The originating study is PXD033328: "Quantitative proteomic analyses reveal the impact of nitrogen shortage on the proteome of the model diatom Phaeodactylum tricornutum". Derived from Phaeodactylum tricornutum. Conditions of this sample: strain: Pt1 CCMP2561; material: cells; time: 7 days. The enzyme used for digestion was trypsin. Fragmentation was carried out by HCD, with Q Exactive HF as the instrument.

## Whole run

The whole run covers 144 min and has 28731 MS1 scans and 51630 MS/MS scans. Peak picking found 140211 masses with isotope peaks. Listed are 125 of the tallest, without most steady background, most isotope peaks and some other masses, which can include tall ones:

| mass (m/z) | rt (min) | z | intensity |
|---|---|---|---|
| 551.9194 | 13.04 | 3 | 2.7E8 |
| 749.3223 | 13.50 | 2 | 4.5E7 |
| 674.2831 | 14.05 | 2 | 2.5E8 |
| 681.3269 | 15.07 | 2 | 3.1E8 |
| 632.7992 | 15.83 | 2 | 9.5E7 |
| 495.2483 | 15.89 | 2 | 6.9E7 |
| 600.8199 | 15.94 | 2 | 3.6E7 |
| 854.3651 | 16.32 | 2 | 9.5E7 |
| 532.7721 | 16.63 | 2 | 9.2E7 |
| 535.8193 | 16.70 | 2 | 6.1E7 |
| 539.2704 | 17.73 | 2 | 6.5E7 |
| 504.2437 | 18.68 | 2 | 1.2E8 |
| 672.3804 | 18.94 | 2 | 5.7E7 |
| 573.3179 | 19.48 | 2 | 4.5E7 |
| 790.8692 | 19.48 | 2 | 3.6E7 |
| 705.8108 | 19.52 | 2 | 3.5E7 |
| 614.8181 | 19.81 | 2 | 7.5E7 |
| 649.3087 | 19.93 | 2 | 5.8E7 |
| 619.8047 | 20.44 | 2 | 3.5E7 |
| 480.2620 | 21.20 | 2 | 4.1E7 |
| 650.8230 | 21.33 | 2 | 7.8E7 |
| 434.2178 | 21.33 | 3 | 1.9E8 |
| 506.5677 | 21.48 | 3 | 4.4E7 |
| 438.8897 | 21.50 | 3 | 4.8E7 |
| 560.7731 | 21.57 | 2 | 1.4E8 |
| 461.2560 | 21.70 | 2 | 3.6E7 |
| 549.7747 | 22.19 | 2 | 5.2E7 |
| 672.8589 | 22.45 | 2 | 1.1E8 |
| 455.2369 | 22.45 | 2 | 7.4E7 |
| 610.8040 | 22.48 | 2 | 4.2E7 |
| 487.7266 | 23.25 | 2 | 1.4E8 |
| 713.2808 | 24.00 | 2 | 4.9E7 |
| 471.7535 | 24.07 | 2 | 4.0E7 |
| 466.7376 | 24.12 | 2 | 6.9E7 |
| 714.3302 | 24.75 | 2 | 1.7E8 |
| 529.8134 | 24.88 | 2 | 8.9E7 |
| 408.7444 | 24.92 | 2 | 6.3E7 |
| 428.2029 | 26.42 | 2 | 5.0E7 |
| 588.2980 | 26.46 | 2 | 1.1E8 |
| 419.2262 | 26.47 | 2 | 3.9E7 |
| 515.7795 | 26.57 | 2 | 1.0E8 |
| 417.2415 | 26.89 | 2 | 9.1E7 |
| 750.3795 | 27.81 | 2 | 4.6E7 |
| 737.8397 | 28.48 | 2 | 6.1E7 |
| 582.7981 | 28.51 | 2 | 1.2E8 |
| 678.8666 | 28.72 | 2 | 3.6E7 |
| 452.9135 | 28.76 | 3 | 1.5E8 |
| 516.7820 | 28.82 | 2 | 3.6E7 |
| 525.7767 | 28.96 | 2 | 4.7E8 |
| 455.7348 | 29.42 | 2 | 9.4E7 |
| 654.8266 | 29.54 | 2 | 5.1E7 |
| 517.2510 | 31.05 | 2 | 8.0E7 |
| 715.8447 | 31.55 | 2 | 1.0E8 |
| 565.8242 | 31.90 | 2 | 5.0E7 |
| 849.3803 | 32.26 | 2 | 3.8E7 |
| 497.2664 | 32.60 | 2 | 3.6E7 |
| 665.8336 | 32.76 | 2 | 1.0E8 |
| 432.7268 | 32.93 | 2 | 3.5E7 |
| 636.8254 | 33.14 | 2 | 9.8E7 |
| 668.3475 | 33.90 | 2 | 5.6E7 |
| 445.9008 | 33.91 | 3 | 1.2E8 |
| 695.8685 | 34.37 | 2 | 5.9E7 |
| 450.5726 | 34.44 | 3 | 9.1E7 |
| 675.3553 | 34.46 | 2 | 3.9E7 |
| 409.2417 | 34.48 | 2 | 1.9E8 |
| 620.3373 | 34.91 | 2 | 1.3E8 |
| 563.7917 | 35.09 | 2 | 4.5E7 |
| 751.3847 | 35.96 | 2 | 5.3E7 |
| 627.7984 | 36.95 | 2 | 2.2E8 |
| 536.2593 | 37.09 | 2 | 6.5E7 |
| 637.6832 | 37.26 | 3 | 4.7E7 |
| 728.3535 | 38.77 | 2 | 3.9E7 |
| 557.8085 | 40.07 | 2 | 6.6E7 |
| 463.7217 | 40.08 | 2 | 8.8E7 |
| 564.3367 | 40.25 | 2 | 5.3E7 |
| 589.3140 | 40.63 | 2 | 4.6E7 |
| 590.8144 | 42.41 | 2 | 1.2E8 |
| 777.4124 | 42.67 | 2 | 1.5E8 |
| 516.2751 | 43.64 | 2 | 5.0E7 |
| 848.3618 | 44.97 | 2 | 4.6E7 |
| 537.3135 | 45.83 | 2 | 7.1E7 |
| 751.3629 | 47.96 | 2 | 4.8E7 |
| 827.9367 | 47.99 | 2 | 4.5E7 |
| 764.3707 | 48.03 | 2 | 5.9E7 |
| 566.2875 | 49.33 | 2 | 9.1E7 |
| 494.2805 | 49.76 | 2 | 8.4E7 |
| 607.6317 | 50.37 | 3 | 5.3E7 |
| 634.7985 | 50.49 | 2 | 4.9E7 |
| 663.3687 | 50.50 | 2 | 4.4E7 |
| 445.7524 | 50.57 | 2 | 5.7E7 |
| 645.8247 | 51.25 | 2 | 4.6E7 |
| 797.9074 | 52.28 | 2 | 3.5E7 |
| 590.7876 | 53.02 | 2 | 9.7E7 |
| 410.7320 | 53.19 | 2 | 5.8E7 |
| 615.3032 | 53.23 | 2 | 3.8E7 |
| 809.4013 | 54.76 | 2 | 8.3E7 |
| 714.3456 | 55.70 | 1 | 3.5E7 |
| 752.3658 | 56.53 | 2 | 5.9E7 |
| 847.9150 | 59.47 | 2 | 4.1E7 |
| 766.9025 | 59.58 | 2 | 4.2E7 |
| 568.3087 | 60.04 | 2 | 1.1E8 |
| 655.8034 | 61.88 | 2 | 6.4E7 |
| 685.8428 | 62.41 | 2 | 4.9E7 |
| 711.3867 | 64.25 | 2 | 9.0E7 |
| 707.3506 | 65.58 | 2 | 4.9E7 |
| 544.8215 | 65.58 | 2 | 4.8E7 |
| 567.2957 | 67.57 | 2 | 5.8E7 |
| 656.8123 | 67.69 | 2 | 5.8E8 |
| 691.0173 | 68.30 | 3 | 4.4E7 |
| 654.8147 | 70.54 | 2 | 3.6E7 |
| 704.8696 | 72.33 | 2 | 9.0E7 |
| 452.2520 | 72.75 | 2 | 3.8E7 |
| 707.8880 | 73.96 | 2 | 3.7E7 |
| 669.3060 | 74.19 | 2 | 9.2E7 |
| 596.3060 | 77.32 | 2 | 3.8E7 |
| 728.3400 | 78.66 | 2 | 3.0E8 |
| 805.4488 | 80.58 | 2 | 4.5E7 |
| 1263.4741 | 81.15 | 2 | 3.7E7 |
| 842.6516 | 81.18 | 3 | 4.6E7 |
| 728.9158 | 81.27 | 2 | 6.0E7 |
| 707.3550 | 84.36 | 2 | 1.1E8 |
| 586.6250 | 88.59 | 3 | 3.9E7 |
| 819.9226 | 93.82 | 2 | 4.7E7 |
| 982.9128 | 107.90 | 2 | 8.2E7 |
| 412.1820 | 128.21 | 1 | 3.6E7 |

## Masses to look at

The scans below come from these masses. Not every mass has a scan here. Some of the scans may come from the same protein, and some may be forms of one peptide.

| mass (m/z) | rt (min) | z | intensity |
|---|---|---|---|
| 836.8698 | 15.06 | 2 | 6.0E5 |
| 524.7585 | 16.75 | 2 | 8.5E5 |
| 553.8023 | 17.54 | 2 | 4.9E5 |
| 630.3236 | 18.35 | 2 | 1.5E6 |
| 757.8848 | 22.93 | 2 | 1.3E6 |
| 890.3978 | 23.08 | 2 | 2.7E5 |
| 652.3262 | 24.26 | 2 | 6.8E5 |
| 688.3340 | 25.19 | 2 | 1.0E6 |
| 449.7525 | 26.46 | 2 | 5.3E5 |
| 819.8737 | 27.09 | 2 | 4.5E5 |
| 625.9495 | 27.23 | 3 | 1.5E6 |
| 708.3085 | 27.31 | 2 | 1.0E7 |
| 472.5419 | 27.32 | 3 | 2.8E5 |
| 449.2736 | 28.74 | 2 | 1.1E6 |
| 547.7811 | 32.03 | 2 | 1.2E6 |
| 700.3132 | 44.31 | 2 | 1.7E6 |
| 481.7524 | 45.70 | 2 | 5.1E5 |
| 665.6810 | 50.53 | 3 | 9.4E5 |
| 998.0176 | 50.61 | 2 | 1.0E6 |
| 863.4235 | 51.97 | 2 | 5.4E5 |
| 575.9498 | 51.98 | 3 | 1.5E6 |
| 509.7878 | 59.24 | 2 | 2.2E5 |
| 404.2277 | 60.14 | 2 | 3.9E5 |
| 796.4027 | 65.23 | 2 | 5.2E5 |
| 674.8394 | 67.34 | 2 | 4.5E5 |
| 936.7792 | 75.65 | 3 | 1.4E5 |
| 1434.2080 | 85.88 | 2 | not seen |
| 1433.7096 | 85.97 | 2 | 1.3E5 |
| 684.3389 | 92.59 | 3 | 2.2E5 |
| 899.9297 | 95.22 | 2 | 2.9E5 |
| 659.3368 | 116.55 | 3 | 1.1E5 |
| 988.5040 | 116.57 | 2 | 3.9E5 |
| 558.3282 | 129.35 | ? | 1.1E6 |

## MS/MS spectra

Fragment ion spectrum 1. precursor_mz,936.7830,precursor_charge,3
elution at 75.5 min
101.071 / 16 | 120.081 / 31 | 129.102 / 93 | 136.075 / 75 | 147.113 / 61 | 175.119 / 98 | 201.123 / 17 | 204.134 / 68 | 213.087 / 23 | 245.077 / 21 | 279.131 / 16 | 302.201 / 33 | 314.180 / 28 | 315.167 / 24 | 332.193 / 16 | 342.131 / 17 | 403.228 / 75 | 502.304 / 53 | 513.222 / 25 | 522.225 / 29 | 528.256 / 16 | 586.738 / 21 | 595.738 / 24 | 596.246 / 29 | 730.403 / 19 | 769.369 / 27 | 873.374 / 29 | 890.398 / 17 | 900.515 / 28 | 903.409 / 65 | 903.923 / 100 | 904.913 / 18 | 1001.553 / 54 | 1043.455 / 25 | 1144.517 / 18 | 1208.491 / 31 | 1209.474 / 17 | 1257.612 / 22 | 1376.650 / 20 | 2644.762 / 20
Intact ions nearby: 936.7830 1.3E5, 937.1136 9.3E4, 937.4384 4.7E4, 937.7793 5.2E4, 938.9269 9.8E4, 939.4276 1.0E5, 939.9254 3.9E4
Marked peaks: 101.07: imm Q, 129.10: y1-H2O, 147.11: y1, 204.13: y2, 314.18: y3-H2O, 315.17: y3-NH3, 332.19: y3, 403.23: y4, 502.30: y5, 522.23: b9-H2O 2+, 595.74: b10-H2O 2+, 596.25: b10-H2O 2+ isotope, 730.40: y7, 873.37: b7, 900.52: y9, 1001.55: y10, 1043.46: b9-H2O, 1208.49: b10
Ranking:
1. M(+15.99)DERPEVSTM(+15.99)IIDEETGIEVVAQGK: 0.90
From: Uncharacterized protein (PHATRDRAFT_43044, B7FQF6)

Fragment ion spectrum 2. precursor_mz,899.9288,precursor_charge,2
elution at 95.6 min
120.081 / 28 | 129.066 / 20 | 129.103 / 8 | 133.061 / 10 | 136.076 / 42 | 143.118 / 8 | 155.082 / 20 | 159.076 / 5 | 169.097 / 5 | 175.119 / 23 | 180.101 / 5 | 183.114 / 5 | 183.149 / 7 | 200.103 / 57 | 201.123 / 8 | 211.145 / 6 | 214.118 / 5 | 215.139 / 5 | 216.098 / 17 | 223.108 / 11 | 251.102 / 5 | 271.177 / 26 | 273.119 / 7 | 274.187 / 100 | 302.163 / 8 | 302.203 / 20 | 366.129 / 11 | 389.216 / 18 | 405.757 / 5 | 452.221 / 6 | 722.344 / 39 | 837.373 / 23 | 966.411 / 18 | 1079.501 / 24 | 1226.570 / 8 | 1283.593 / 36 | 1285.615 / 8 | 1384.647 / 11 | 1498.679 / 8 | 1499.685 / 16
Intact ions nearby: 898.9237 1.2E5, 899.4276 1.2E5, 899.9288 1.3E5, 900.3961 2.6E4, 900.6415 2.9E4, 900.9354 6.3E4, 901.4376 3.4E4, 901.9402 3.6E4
Marked peaks: 120.08: imm F, 129.07: b2, 159.08: int. TG, 175.12: y1, 200.10: b3, 214.12: int. VN, 216.10: int. NT, 273.12: int. NTG, 274.19: y2, 389.22: y3, 722.34: y6, 837.37: y7, 966.41: y8, 1079.50: y9, 1226.57: y10, 1283.59: y11, 1384.65: y12, 1498.68: y13, 1499.69: y13 isotope
Ranking:
1. AGAVNTGFLEDFADDVR selected as M+2: 0.99
From: Biotin carboxylase (PTTT1_LOCUS44121, A0A8J9SUM0)

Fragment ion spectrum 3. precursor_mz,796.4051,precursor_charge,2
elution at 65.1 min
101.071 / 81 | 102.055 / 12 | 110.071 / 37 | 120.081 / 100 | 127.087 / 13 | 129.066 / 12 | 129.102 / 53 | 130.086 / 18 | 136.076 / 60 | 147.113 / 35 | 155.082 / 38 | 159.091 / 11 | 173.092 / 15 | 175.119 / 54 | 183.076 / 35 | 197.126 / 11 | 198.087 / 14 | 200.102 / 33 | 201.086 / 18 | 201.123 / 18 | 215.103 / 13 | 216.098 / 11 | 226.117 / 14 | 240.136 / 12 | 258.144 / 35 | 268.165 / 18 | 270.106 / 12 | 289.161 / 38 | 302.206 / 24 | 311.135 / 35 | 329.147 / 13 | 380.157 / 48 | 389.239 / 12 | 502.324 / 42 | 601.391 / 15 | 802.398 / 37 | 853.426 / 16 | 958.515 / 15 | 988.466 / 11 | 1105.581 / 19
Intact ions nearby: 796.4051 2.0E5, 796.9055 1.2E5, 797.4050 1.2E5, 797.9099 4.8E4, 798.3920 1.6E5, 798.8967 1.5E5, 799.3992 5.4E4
Marked peaks: 101.07: imm Q, 102.06: a1, 120.08: imm F, 129.10: y1-H2O, 130.09: y1-NH3, 147.11: y1, 173.09: a2, 183.08: b2-H2O, 201.09: b2, 258.14: y2-H2O, 311.14: b3-H2O, 329.15: b3, 389.24: y3, 502.32: y4, 601.39: y5, 958.52: y9, 1105.58: y10
Ranking:
1. EAQSAFGNADVLLEK: 0.99
From: Biotin carboxylase (PTTT1_LOCUS44121, A0A8J9SUM0)

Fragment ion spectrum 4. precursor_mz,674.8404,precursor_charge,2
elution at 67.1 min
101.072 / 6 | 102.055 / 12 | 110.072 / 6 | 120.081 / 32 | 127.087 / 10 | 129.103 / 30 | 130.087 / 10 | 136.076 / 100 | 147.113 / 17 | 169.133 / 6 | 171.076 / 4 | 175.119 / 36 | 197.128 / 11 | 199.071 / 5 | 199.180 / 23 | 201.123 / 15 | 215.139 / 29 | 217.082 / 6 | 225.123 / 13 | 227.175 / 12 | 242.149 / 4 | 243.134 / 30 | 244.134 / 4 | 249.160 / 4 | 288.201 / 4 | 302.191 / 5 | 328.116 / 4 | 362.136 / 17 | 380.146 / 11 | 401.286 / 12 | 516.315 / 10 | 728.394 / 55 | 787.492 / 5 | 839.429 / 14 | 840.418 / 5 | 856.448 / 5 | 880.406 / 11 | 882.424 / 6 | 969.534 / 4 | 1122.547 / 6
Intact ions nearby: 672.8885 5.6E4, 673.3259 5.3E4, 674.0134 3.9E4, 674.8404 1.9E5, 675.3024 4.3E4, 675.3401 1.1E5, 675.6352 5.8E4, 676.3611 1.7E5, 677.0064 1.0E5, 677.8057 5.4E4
Marked peaks: 101.07: imm Q, 102.06: a1, 136.08: imm Y, 175.12: y1, 199.07: b2-H2O, 199.18: int. IL-CO, 217.08: b2, 227.18: int. IL, 242.15: int. LQ, 288.20: y2, 328.12: int. PDD, 362.14: b3-H2O, 380.15: b3, 401.29: y3, 516.32: y4, 728.39: y6, 839.43: y7-NH3, 856.45: y7, 969.53: y8
Ranking:
1. ESYLQPDDILR: 0.99
From: Biotin carboxylase (PTTT1_LOCUS44121, A0A8J9SUM0)

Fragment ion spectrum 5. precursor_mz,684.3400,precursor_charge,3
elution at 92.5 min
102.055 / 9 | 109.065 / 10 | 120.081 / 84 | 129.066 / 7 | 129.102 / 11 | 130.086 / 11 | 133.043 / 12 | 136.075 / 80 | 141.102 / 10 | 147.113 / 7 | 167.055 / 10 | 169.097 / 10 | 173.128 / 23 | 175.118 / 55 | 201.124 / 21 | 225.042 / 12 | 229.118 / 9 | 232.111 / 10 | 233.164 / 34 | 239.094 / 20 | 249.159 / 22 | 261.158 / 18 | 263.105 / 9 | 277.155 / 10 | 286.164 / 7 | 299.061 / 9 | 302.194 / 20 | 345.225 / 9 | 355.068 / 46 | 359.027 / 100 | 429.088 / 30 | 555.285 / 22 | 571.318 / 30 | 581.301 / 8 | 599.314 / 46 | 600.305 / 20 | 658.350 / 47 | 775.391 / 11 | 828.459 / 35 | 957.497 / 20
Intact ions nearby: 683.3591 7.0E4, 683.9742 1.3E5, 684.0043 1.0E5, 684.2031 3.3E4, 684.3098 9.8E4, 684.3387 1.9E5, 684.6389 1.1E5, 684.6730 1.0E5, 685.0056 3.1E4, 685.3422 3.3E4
Marked peaks: 102.06: imm E, 120.08: imm F, 133.04: imm C(cam), 175.12: y1, 233.16: a2, 261.16: b2, 277.16: y5-H2O 2+, 286.16: y5 2+, 345.23: y3, 571.32: y5, 600.31: b5-H2O, 658.35: y6, 828.46: y8, 957.50: y9
Ranking:
1. FIVEEFC(+57.02)PAEGISPEGLR selected as M+1: 0.90
From: Uncharacterized protein (PHATRDRAFT_43044, B7FQF6)

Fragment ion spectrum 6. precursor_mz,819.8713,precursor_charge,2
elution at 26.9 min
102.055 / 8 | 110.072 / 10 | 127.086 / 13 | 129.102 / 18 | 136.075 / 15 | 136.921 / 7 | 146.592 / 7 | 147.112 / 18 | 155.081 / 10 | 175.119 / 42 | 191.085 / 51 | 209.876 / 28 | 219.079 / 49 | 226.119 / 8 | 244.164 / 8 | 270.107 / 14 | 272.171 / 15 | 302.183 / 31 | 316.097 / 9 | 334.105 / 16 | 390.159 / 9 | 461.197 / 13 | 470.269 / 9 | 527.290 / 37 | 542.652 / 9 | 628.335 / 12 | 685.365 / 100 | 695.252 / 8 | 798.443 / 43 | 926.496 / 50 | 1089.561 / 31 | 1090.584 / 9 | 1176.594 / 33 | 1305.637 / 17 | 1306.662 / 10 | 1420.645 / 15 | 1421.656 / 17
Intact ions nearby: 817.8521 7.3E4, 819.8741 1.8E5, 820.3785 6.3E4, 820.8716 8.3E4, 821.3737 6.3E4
Marked peaks: 102.06: imm E, 136.08: imm Y, 155.08: b2-CH4SO, 175.12: y1, 191.09: a2, 219.08: b2, 270.11: b3-CH4SO, 272.17: y2, 316.10: b3-H2O, 334.11: b3, 470.27: y4, 527.29: y5, 628.34: y6, 685.37: y7, 798.44: y8, 926.50: y9, 1089.56: y10, 1176.59: y11, 1305.64: y12, 1420.65: y13, 1421.66: y13 isotope
Ranking:
1. M(+15.99)ADESYQIGTGPTPR: 0.99
From: Biotin carboxylase (PTTT1_LOCUS44121, A0A8J9SUM0)

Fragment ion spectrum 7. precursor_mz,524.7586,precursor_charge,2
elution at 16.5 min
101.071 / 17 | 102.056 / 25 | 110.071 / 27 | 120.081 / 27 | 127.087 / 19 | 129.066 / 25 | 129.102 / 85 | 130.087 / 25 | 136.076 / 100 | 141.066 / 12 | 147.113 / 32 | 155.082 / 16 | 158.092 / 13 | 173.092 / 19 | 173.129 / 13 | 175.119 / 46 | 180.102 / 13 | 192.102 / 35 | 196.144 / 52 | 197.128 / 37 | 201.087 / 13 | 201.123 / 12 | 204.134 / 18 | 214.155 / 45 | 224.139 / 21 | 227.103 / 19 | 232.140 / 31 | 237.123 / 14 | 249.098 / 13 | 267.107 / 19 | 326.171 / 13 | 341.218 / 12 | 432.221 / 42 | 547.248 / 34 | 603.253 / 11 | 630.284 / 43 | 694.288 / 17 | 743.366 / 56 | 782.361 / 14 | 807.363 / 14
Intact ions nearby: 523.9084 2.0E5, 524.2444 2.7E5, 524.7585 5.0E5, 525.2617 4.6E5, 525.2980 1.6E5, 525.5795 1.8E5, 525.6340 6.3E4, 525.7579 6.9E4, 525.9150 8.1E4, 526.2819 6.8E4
Marked peaks: 101.07: a1, 102.06: imm E, 158.09: y1-NH3, 175.12: y1, 214.16: a2, 224.14: b2-H2O, 232.14: y2, 432.22: y4, 547.25: y5, 630.28: y6-CH4SO, 694.29: y6, 743.37: y7-CH4SO, 807.36: y7
Ranking:
1. QIIM(+15.99)DAEGR: 0.99
From: Uncharacterized protein (PHATRDRAFT_43044, B7FQF6)

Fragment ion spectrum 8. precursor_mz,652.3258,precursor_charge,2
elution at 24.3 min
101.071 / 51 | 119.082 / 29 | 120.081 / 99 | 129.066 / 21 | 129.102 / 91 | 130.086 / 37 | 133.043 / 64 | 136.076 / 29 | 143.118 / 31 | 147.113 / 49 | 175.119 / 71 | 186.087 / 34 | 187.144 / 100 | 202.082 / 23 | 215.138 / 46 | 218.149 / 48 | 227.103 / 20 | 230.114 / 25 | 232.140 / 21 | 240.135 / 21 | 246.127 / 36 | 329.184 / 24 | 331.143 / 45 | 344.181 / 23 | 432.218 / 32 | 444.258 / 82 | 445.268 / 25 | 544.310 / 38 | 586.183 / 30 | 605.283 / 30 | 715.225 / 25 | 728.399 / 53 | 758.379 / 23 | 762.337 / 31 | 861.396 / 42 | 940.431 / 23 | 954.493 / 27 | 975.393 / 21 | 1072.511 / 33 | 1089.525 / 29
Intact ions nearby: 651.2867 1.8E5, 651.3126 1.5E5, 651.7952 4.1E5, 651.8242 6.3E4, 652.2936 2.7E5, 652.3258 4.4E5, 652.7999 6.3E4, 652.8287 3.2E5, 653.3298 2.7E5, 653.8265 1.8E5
Marked peaks: 175.12: y1, 187.14: a2, 215.14: b2, 232.14: y2, 344.18: b3, 432.22: y4, 762.34: y7, 861.40: y8, 1072.51: b10, 1089.53: y10
Ranking:
1. TIEVVNTDAEGR: 0.99
From: Cytosol aminopeptidase domain-containing protein (PHATRDRAFT_44868, B7FVX8)

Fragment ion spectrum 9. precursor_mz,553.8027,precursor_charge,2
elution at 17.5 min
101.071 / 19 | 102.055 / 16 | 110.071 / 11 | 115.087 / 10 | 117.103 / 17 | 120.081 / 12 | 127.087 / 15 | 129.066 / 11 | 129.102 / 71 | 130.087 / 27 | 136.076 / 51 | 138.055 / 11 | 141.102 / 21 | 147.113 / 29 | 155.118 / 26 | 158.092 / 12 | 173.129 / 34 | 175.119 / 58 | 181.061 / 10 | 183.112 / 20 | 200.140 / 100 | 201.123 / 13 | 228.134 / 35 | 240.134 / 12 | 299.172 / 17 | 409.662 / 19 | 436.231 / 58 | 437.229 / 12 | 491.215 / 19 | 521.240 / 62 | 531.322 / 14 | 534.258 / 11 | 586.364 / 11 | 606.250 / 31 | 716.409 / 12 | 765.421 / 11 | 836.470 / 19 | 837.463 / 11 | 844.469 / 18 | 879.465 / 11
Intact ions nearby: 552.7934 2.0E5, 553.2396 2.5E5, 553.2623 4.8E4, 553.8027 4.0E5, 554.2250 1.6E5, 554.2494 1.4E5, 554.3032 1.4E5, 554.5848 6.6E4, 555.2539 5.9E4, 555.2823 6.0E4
Marked peaks: none made
Ranking: unidentified

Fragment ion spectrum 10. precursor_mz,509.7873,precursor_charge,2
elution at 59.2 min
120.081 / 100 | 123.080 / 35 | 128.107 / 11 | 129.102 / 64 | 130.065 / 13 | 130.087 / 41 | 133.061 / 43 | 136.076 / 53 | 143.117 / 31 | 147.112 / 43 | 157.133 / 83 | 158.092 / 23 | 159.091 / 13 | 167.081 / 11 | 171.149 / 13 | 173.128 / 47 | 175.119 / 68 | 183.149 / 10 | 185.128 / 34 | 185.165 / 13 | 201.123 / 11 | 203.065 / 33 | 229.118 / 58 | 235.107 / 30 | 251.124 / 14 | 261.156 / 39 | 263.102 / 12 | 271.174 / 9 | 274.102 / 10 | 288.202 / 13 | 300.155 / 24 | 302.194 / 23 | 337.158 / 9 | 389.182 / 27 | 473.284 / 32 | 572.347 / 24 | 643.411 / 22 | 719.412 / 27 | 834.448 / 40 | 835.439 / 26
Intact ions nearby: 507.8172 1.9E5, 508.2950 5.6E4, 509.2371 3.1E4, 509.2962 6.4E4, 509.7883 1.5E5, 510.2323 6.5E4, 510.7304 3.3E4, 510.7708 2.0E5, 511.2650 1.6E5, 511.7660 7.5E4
Marked peaks: 120.08: imm F, 157.13: a2, 158.09: y1-NH3, 175.12: y1, 185.13: b2, 300.16: b3, 473.28: y4, 572.35: y5, 719.41: y6, 834.45: y7
Ranking:
1. AIDFVLANR: 0.99
From: Uncharacterized protein (PHATRDRAFT_43044, B7FQF6)

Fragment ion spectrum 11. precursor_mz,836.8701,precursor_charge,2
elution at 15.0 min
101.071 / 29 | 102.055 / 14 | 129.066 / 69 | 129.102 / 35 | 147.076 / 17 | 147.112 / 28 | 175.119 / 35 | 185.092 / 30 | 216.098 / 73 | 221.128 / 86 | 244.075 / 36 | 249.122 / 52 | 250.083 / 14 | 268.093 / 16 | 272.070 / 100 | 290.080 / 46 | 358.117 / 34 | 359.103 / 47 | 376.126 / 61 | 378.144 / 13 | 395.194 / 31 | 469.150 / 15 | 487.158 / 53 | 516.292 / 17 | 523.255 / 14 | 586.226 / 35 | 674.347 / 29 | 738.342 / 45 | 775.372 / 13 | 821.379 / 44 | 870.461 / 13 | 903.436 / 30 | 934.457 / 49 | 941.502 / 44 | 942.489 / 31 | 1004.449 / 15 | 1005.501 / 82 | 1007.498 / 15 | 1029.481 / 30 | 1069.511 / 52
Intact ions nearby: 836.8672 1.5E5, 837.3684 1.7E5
Marked peaks: 101.07: imm Q, 102.06: a1, 129.10: y1-H2O, 147.11: y1, 272.07: b2-H2O, 290.08: b2, 358.12: int. C(+57.02)SQ-H2O, 359.10: b3-H2O, 376.13: int. C(+57.02)SQ, 395.19: y3, 487.16: b4-H2O, 523.26: y4, 586.23: b5-H2O, 674.35: y6-CH4SO, 738.34: y6, 821.38: y7-CH4SO, 1005.50: y9-CH4SO, 1069.51: y9
Ranking:
1. EC(+57.02)SQVALM(+15.99)SQQM(+15.99)TK: 0.90
From: Uncharacterized protein (PHATRDRAFT_43044, B7FQF6)

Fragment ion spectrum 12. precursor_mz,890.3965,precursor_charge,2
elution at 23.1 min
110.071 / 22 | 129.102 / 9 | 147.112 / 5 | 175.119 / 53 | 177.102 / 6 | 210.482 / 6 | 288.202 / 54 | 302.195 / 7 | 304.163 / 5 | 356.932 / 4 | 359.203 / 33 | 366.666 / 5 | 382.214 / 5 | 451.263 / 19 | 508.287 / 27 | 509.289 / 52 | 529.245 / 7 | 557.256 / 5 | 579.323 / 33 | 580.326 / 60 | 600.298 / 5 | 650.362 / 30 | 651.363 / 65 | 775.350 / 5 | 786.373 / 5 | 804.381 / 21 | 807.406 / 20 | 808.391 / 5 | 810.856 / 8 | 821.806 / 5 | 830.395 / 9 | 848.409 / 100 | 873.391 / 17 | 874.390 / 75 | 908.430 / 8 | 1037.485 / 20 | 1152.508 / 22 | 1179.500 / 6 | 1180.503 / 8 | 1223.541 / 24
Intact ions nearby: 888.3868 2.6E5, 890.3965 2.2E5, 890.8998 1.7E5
Marked peaks: 110.07: imm H, 175.12: y1, 177.10: a2, 359.20: y3, 557.26: b6, 807.41: y7, 908.43: y8, 1037.49: y9, 1152.51: y10, 1223.54: y11
Ranking:
1. GFGGTHADETGYVEPSR: 0.90
From: AB hydrolase-1 domain-containing protein (PTTT1_LOCUS54450, A0A8J9X9G7)

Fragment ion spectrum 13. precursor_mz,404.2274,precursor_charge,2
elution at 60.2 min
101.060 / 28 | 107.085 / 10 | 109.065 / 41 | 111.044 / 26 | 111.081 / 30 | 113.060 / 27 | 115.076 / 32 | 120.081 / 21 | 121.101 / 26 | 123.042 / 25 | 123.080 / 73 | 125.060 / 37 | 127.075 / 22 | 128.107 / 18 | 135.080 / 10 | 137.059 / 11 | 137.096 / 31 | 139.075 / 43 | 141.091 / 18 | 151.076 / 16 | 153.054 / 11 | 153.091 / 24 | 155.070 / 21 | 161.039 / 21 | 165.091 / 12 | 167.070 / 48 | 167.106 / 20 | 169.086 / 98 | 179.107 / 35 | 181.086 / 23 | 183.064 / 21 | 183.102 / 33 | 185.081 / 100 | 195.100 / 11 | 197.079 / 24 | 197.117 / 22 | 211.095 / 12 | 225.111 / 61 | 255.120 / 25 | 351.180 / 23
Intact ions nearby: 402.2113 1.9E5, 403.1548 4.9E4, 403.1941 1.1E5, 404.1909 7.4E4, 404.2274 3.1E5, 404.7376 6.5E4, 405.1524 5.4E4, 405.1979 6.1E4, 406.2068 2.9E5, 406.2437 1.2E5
Marked peaks: none made
Ranking: unassigned

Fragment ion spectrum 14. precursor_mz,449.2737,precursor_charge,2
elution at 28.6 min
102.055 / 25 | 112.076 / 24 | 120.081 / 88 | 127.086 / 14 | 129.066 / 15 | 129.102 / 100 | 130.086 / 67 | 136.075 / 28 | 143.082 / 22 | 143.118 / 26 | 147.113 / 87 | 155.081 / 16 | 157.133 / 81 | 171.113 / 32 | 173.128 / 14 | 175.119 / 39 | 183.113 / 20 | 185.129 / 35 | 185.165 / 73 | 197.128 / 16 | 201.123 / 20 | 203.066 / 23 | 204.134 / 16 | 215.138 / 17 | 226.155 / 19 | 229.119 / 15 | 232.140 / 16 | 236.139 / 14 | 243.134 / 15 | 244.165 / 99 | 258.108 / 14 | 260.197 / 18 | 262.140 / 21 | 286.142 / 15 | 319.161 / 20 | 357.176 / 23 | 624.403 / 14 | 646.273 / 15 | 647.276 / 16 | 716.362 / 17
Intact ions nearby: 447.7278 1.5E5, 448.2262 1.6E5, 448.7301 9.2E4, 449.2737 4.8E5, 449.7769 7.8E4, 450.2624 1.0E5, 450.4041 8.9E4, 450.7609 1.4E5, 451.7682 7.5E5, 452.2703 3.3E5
Marked peaks: 102.06: imm E, 129.10: y1-H2O, 130.09: y1-NH3, 147.11: y1, 157.13: a2, 185.13: b2, 226.16: y2-H2O, 244.17: y2, 258.11: int. AGE, 286.14: int. GEV, 357.18: int. AGEV
Ranking:
1. IAAGEVLPK: 0.90
From: Biotin carboxylase (PTTT1_LOCUS44121, A0A8J9SUM0)

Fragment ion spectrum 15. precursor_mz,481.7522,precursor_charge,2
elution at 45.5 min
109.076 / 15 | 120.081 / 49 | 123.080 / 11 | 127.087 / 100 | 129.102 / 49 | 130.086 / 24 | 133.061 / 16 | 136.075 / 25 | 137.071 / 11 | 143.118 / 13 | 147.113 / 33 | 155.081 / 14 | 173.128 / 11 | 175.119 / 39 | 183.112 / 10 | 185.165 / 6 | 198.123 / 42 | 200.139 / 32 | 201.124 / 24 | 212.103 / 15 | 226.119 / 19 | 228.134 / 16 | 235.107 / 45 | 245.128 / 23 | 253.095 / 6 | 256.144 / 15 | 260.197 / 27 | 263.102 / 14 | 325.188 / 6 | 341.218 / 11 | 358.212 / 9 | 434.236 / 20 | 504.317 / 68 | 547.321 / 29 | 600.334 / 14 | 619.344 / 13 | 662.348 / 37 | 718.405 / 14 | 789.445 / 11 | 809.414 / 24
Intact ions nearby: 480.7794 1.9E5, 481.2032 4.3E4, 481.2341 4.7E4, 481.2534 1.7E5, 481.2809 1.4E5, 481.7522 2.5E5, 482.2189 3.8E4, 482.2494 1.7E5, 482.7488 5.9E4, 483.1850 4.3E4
Marked peaks: none made
Ranking: unknown

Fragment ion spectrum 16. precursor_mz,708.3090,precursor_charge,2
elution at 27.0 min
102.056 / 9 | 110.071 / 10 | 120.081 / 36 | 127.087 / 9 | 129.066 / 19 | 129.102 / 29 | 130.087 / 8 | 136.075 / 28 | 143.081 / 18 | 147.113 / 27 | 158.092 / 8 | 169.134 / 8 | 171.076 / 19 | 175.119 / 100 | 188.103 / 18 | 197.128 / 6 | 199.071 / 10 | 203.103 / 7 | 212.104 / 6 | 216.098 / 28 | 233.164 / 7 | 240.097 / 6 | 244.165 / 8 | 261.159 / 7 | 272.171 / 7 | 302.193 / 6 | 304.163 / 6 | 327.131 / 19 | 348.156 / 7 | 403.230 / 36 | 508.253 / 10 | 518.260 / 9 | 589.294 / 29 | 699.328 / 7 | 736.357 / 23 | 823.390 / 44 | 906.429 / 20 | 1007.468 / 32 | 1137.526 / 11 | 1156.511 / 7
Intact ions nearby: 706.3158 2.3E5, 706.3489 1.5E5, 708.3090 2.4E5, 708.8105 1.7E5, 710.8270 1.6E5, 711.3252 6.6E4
Marked peaks: 102.06: imm E, 120.08: imm F, 158.09: y1-NH3, 175.12: y1, 188.10: a2, 199.07: b2-NH3, 216.10: b2, 304.16: y2, 327.13: b3-H2O, 403.23: y3, 518.26: y4, 589.29: y5, 736.36: y6, 823.39: y7, 906.43: y8-CH4SO
Ranking:
1. NTETM(+15.99)SFADVER: 0.99
From: dihydrolipoyllysine-residue succinyltransferase (PTTT1_LOCUS31782, A0A8J9SZL0)

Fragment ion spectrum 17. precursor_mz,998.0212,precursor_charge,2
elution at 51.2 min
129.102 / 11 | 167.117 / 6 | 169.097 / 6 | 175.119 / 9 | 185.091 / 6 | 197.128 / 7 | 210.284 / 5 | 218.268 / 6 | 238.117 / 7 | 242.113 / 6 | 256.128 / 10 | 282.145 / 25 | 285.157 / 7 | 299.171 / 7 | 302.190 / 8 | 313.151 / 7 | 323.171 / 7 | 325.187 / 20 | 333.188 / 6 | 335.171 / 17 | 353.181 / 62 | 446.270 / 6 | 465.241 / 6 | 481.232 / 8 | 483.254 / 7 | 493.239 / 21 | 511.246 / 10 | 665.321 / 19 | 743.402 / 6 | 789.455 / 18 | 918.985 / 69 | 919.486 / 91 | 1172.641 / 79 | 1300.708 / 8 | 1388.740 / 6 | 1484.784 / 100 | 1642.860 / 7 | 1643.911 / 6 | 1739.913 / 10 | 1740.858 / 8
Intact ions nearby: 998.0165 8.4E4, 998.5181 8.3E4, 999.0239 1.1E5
Marked peaks: 169.10: int. AP, 175.12: y1, 185.09: int. PS, 197.13: int. PV, 238.12: b3-H2O, 242.11: int. PSG, 256.13: b3, 282.15: int. PPS, 313.15: int. SQP, 325.19: a4, 333.19: y3, 335.17: b4-H2O, 353.18: b4, 446.27: y4, 483.25: a6, 493.24: b6-H2O, 511.25: b6, 789.46: y7, 918.99: y19 2+, 919.49: y19 2+ isotope, 1172.64: y11, 1300.71: y13, 1484.78: y15, 1642.86: y17, 1739.91: y18
Ranking:
1. SAPPSAPSGAPASQPVFLGTR: 0.99
From: dihydrolipoyllysine-residue succinyltransferase (PTTT1_LOCUS31782, A0A8J9SZL0)

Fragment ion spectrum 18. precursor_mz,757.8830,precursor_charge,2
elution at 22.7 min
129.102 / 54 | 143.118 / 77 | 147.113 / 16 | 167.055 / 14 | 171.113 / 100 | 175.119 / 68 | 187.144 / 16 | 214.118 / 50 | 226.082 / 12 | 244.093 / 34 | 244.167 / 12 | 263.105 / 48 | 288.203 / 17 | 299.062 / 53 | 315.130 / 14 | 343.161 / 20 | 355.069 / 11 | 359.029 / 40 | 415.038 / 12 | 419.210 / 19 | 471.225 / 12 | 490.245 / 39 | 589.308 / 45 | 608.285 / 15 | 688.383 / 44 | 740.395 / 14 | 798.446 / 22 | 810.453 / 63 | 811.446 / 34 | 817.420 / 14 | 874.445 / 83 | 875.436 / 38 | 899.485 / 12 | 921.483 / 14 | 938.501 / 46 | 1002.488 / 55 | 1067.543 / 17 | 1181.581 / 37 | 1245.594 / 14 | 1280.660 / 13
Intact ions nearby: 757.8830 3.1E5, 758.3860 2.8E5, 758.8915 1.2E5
Marked peaks: 143.12: a2, 171.11: b2, 214.12: int. VN, 226.08: int. NE-H2O, 244.09: int. NE, 263.11: y2, 315.13: int. EQG, 343.16: int. VNE, 419.21: y3, 490.25: y4, 589.31: y5, 688.38: y6, 817.42: y7, 874.45: y8, 938.50: y9-CH4SO, 1002.49: y9, 1067.54: y10-CH4SO, 1245.59: y11, 1280.66: y12-CH4SO
Ranking:
1. AVVNEQGEVVARPM(+15.99): 0.99
From: dihydrolipoyllysine-residue succinyltransferase (PTTT1_LOCUS31782, A0A8J9SZL0)

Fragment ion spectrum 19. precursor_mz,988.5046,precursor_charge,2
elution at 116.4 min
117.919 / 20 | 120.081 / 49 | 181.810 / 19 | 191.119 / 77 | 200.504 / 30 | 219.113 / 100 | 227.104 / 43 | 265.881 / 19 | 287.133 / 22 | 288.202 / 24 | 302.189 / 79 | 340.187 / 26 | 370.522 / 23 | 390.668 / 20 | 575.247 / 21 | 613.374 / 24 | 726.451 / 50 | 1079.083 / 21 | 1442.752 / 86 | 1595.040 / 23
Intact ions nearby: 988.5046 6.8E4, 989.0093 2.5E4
Marked peaks: 120.08: imm F, 191.12: a2, 219.11: b2, 227.10: int. PE, 288.20: y2, 340.19: int. PEL, 726.45: y6, 1442.75: y12
Ranking:
1. AFVDTPELFDDLPVEIR: 0.90
From: Uncharacterized protein (PHATRDRAFT_43044, B7FQF6)

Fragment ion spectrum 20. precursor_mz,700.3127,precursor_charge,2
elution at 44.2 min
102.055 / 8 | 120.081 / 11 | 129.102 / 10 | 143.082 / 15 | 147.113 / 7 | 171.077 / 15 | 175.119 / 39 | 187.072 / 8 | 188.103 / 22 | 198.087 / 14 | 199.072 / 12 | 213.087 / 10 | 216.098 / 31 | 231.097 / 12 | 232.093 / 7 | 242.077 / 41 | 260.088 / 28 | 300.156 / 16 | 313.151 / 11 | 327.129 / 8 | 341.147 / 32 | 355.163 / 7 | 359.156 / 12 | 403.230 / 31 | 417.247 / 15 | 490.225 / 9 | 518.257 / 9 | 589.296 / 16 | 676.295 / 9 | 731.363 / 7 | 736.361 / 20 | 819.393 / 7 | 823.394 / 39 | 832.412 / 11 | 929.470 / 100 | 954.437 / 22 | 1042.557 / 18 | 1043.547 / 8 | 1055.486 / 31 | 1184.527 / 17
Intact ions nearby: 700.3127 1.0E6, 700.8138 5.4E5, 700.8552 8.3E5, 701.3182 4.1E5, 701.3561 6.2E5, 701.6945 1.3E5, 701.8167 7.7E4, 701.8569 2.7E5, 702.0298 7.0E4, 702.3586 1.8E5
Relative to scan 16, the neutral mass is about 15.99 Da lighter. Shared peaks include that scan's b2, y1, y3, y4, y5, y6 and y7.
Marked peaks: 102.06: imm E, 120.08: imm F, 175.12: y1, 187.07: int. AD, 188.10: a2, 198.09: b2-H2O, 199.07: b2-NH3, 213.09: int. TE-H2O, 216.10: b2, 231.10: int. TE, 327.13: b3-H2O, 403.23: y3, 518.26: y4, 589.30: y5, 736.36: y6, 823.39: y7, 954.44: y8, 1055.49: y9, 1184.53: y10
Ranking:
1. NTETMSFADVER: 0.99
From: dihydrolipoyllysine-residue succinyltransferase (PTTT1_LOCUS31782, A0A8J9SZL0)

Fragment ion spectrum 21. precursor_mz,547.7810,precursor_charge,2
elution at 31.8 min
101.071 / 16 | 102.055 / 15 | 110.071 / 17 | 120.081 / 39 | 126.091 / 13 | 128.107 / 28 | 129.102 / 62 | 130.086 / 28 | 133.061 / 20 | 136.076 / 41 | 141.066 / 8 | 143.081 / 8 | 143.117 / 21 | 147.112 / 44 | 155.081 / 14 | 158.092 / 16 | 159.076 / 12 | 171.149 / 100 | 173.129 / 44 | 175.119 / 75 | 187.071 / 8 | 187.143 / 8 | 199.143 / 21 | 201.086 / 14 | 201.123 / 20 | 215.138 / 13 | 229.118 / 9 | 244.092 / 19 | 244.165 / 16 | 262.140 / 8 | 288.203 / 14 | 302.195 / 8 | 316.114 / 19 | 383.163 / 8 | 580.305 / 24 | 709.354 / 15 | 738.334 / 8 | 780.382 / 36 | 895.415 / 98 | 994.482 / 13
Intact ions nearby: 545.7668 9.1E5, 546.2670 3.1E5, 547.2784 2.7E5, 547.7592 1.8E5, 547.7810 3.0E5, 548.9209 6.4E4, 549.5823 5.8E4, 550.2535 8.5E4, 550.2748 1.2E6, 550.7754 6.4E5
Marked peaks: 102.06: imm E, 136.08: imm Y, 158.09: y1-NH3, 159.08: int. DA-CO, 171.15: a2, 175.12: y1, 187.07: int. DA, 199.14: b2, 201.09: int. AE, 316.11: int. DAE, 580.31: y4, 709.35: y5, 780.38: y6, 895.42: y7, 994.48: y8
Ranking:
1. VVDAEYLER selected as M+1: 0.99
From: Uncharacterized protein (PHATRDRAFT_43044, B7FQF6)

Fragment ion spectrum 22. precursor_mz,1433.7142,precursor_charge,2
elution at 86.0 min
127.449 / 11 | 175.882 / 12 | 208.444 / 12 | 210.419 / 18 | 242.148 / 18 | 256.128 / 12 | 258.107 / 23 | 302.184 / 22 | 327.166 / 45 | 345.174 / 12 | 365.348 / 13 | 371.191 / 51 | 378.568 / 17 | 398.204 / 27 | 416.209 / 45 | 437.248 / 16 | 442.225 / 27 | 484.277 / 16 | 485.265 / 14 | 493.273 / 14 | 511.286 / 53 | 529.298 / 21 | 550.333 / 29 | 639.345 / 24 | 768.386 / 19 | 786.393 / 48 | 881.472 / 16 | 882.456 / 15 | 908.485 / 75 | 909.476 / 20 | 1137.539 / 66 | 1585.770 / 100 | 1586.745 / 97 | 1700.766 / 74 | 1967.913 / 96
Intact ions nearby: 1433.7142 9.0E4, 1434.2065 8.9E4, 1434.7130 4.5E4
Marked peaks: 242.15: int. LQ, 256.13: b3-H2O, 258.11: int. QE, 327.17: b4-H2O, 345.17: b4, 371.19: int. LQE, 398.20: b5-H2O, 416.21: b5, 437.25: y3, 442.23: int. ALQE, 484.28: int. LQEI, 511.29: b6-H2O, 529.30: b6, 550.33: y4, 639.35: b7-H2O, 768.39: b8-H2O, 786.39: b8, 881.47: b9-H2O, 882.46: b9-NH3, 908.49: y7, 1137.54: y9, 1585.77: y13, 1700.77: y14, 1967.91: y17
Ranking:
1. ATTAALQEIPAVN(+0.98)GYIDNDTQEIVYR: 0.80
2. ATTAALQEIPAVNGYIDN(+0.98)DTQEIVYR: 0.05
From: dihydrolipoyllysine-residue succinyltransferase (PTTT1_LOCUS31782, A0A8J9SZL0)

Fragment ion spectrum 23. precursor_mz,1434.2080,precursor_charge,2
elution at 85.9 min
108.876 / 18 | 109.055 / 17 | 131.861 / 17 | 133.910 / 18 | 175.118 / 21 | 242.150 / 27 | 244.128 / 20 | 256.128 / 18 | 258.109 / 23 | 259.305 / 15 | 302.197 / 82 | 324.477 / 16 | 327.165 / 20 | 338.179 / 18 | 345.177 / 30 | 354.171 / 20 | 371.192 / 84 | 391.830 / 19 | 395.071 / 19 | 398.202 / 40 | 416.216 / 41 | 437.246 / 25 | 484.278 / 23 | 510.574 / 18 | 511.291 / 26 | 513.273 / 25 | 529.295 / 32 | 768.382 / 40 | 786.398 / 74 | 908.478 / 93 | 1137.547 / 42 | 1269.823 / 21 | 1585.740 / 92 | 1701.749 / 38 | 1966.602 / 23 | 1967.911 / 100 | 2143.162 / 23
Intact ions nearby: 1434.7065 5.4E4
Marked peaks: 175.12: y1, 242.15: int. LQ, 244.13: int. TAA, 256.13: b3-H2O, 258.11: int. QE, 327.17: b4-H2O, 338.18: y2, 345.18: b4, 371.19: int. LQE, 398.20: b5-H2O, 416.22: b5, 437.25: y3, 511.29: b6-H2O, 529.30: b6, 768.38: b8-H2O, 786.40: b8, 908.48: y7, 1137.55: y9, 1585.74: y13, 1967.91: y17
Ranking:
1. ATTAALQEIPAVN(+0.98)GYIDNDTQEIVYR selected as M+1: 0.90
From: dihydrolipoyllysine-residue succinyltransferase (PTTT1_LOCUS31782, A0A8J9SZL0)

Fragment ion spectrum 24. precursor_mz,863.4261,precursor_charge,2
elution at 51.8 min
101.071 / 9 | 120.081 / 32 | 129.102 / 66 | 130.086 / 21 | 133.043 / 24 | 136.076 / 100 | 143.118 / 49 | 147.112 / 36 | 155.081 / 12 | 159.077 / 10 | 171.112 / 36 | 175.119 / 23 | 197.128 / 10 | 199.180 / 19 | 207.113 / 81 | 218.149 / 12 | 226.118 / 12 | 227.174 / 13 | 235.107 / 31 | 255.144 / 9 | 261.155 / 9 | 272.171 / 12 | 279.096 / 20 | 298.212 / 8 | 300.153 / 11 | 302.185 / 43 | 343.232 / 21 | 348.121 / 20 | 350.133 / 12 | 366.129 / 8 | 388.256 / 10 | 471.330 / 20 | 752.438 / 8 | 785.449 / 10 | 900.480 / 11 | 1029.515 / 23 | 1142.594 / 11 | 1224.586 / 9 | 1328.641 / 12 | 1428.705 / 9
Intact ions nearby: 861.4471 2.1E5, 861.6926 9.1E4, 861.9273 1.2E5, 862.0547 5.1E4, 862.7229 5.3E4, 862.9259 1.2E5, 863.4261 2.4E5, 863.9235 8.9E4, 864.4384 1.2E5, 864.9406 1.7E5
Marked peaks: 101.07: imm Q, 120.08: imm F, 129.10: y1-H2O, 130.09: y1-NH3, 136.08: imm Y, 147.11: y1, 197.13: int. PV, 207.11: a2, 235.11: b2, 279.10: int. YD, 300.15: int. DAI, 343.23: y3, 350.13: int. YDA, 471.33: y4, 785.45: y7, 900.48: y8, 1029.52: y9, 1142.59: y10
Ranking:
1. SFYDAIEDAQDKPVK: 0.90
From: Uncharacterized protein (PHATRDRAFT_43044, B7FQF6)

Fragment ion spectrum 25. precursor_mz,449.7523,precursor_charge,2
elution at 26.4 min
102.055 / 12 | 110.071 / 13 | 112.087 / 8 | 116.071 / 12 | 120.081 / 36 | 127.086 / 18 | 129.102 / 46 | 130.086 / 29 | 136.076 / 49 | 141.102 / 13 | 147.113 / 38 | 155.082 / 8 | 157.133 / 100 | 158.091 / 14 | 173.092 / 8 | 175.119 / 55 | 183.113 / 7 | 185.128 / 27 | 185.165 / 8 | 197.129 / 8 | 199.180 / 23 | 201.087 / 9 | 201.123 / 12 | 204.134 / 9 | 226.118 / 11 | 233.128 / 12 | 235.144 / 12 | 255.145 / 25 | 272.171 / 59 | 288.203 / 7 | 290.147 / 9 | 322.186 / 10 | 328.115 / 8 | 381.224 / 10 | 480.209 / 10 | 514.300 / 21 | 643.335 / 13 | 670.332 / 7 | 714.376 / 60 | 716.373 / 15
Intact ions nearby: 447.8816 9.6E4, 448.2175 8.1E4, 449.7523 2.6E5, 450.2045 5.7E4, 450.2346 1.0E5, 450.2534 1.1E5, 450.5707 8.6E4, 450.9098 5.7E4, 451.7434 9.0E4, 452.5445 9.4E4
Marked peaks: 102.06: imm E, 112.09: imm R-NH3, 157.13: a2, 158.09: y1-NH3, 173.09: int. AE-CO, 175.12: y1, 185.13: b2, 201.09: int. AE, 255.15: y2-NH3, 272.17: y2, 514.30: y4, 643.34: y5, 714.38: y6
Ranking:
1. AIAELEPR: 0.99
From: Cytosol aminopeptidase domain-containing protein (PHATRDRAFT_44868, B7FVX8)

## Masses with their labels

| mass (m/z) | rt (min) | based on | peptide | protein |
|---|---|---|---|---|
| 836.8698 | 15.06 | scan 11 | EC(+57.02)SQVALM(+15.99)SQQM(+15.99)TK | Uncharacterized protein (B7FQF6) |
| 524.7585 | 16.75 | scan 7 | QIIM(+15.99)DAEGR | Uncharacterized protein (B7FQF6) |
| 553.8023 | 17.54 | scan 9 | unlabelled | - |
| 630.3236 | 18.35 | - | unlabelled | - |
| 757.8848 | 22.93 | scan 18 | AVVNEQGEVVARPM(+15.99) | dihydrolipoyllysine-residue succinyltransferase (A0A8J9SZL0) |
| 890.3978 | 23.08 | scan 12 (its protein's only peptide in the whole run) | GFGGTHADETGYVEPSR | AB hydrolase-1 domain-containing protein (A0A8J9X9G7) (rests on one peptide) |
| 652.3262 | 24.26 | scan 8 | TIEVVNTDAEGR | Cytosol aminopeptidase domain-containing protein (B7FVX8) |
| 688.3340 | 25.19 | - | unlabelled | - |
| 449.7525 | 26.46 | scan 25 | AIAELEPR | Cytosol aminopeptidase domain-containing protein (B7FVX8) |
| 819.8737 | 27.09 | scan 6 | M(+15.99)ADESYQIGTGPTPR | Biotin carboxylase (A0A8J9SUM0) |
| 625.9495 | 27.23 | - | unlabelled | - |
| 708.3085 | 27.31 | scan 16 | NTETM(+15.99)SFADVER | dihydrolipoyllysine-residue succinyltransferase (A0A8J9SZL0) |
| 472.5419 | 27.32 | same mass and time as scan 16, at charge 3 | NTETM(+15.99)SFADVER | dihydrolipoyllysine-residue succinyltransferase (A0A8J9SZL0) |
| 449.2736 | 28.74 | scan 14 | IAAGEVLPK | Biotin carboxylase (A0A8J9SUM0) |
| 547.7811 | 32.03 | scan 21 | VVDAEYLER selected as M+1 | Uncharacterized protein (B7FQF6) |
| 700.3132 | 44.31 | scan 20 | NTETMSFADVER | dihydrolipoyllysine-residue succinyltransferase (A0A8J9SZL0) |
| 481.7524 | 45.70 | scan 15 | unlabelled | - |
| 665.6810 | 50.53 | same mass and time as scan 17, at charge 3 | SAPPSAPSGAPASQPVFLGTR | dihydrolipoyllysine-residue succinyltransferase (A0A8J9SZL0) |
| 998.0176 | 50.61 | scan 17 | SAPPSAPSGAPASQPVFLGTR | dihydrolipoyllysine-residue succinyltransferase (A0A8J9SZL0) |
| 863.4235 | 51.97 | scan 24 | SFYDAIEDAQDKPVK | Uncharacterized protein (B7FQF6) |
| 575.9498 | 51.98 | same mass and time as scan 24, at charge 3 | SFYDAIEDAQDKPVK | Uncharacterized protein (B7FQF6) |
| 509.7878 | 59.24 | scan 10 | AIDFVLANR | Uncharacterized protein (B7FQF6) |
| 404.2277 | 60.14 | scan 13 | unlabelled | - |
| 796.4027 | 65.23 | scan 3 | EAQSAFGNADVLLEK | Biotin carboxylase (A0A8J9SUM0) |
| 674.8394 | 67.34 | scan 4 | ESYLQPDDILR | Biotin carboxylase (A0A8J9SUM0) |
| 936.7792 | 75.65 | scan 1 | M(+15.99)DERPEVSTM(+15.99)IIDEETGIEVVAQGK | Uncharacterized protein (B7FQF6) |
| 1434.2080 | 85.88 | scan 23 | ATTAALQEIPAVN(+0.98)GYIDNDTQEIVYR selected as M+1 | dihydrolipoyllysine-residue succinyltransferase (A0A8J9SZL0) |
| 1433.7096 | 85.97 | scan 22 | ATTAALQEIPAVN(+0.98)GYIDNDTQEIVYR (uncertain) | dihydrolipoyllysine-residue succinyltransferase (A0A8J9SZL0) |
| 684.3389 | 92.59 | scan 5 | FIVEEFC(+57.02)PAEGISPEGLR selected as M+1 | Uncharacterized protein (B7FQF6) |
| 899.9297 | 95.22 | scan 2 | AGAVNTGFLEDFADDVR selected as M+2 | Biotin carboxylase (A0A8J9SUM0) |
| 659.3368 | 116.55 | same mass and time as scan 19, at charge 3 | AFVDTPELFDDLPVEIR | Uncharacterized protein (B7FQF6) |
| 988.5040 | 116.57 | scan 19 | AFVDTPELFDDLPVEIR | Uncharacterized protein (B7FQF6) |
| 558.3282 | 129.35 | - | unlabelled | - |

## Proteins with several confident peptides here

- Scans 1, 5, 7, 10, 11, 19, 21 and 24: 8 peptides of Uncharacterized protein (PHATRDRAFT_43044, B7FQF6). These scans cover residues 64-78, 115-139, 217-225, 275-283, 322-330, 362-392 and 409-426 of its 588 residues.
- Scans 2, 3, 4, 6 and 14: 5 peptides of Biotin carboxylase (PTTT1_LOCUS44121, A0A8J9SUM0). These scans cover residues 42-67, 191-205, 321-329 and 448-464 of its 467 residues.
- Scans 8 and 25: 2 peptides of Cytosol aminopeptidase domain-containing protein (PHATRDRAFT_44868, B7FVX8). These scans cover residues 365-372 and 405-416 of its 545 residues.
- Scans 16, 17, 18, 20, 22 and 23: 4 peptides of dihydrolipoyllysine-residue succinyltransferase (PTTT1_LOCUS31782, A0A8J9SZL0). These scans cover residues 125-145, 212-237, 259-270 and 328-341 of its 379 residues.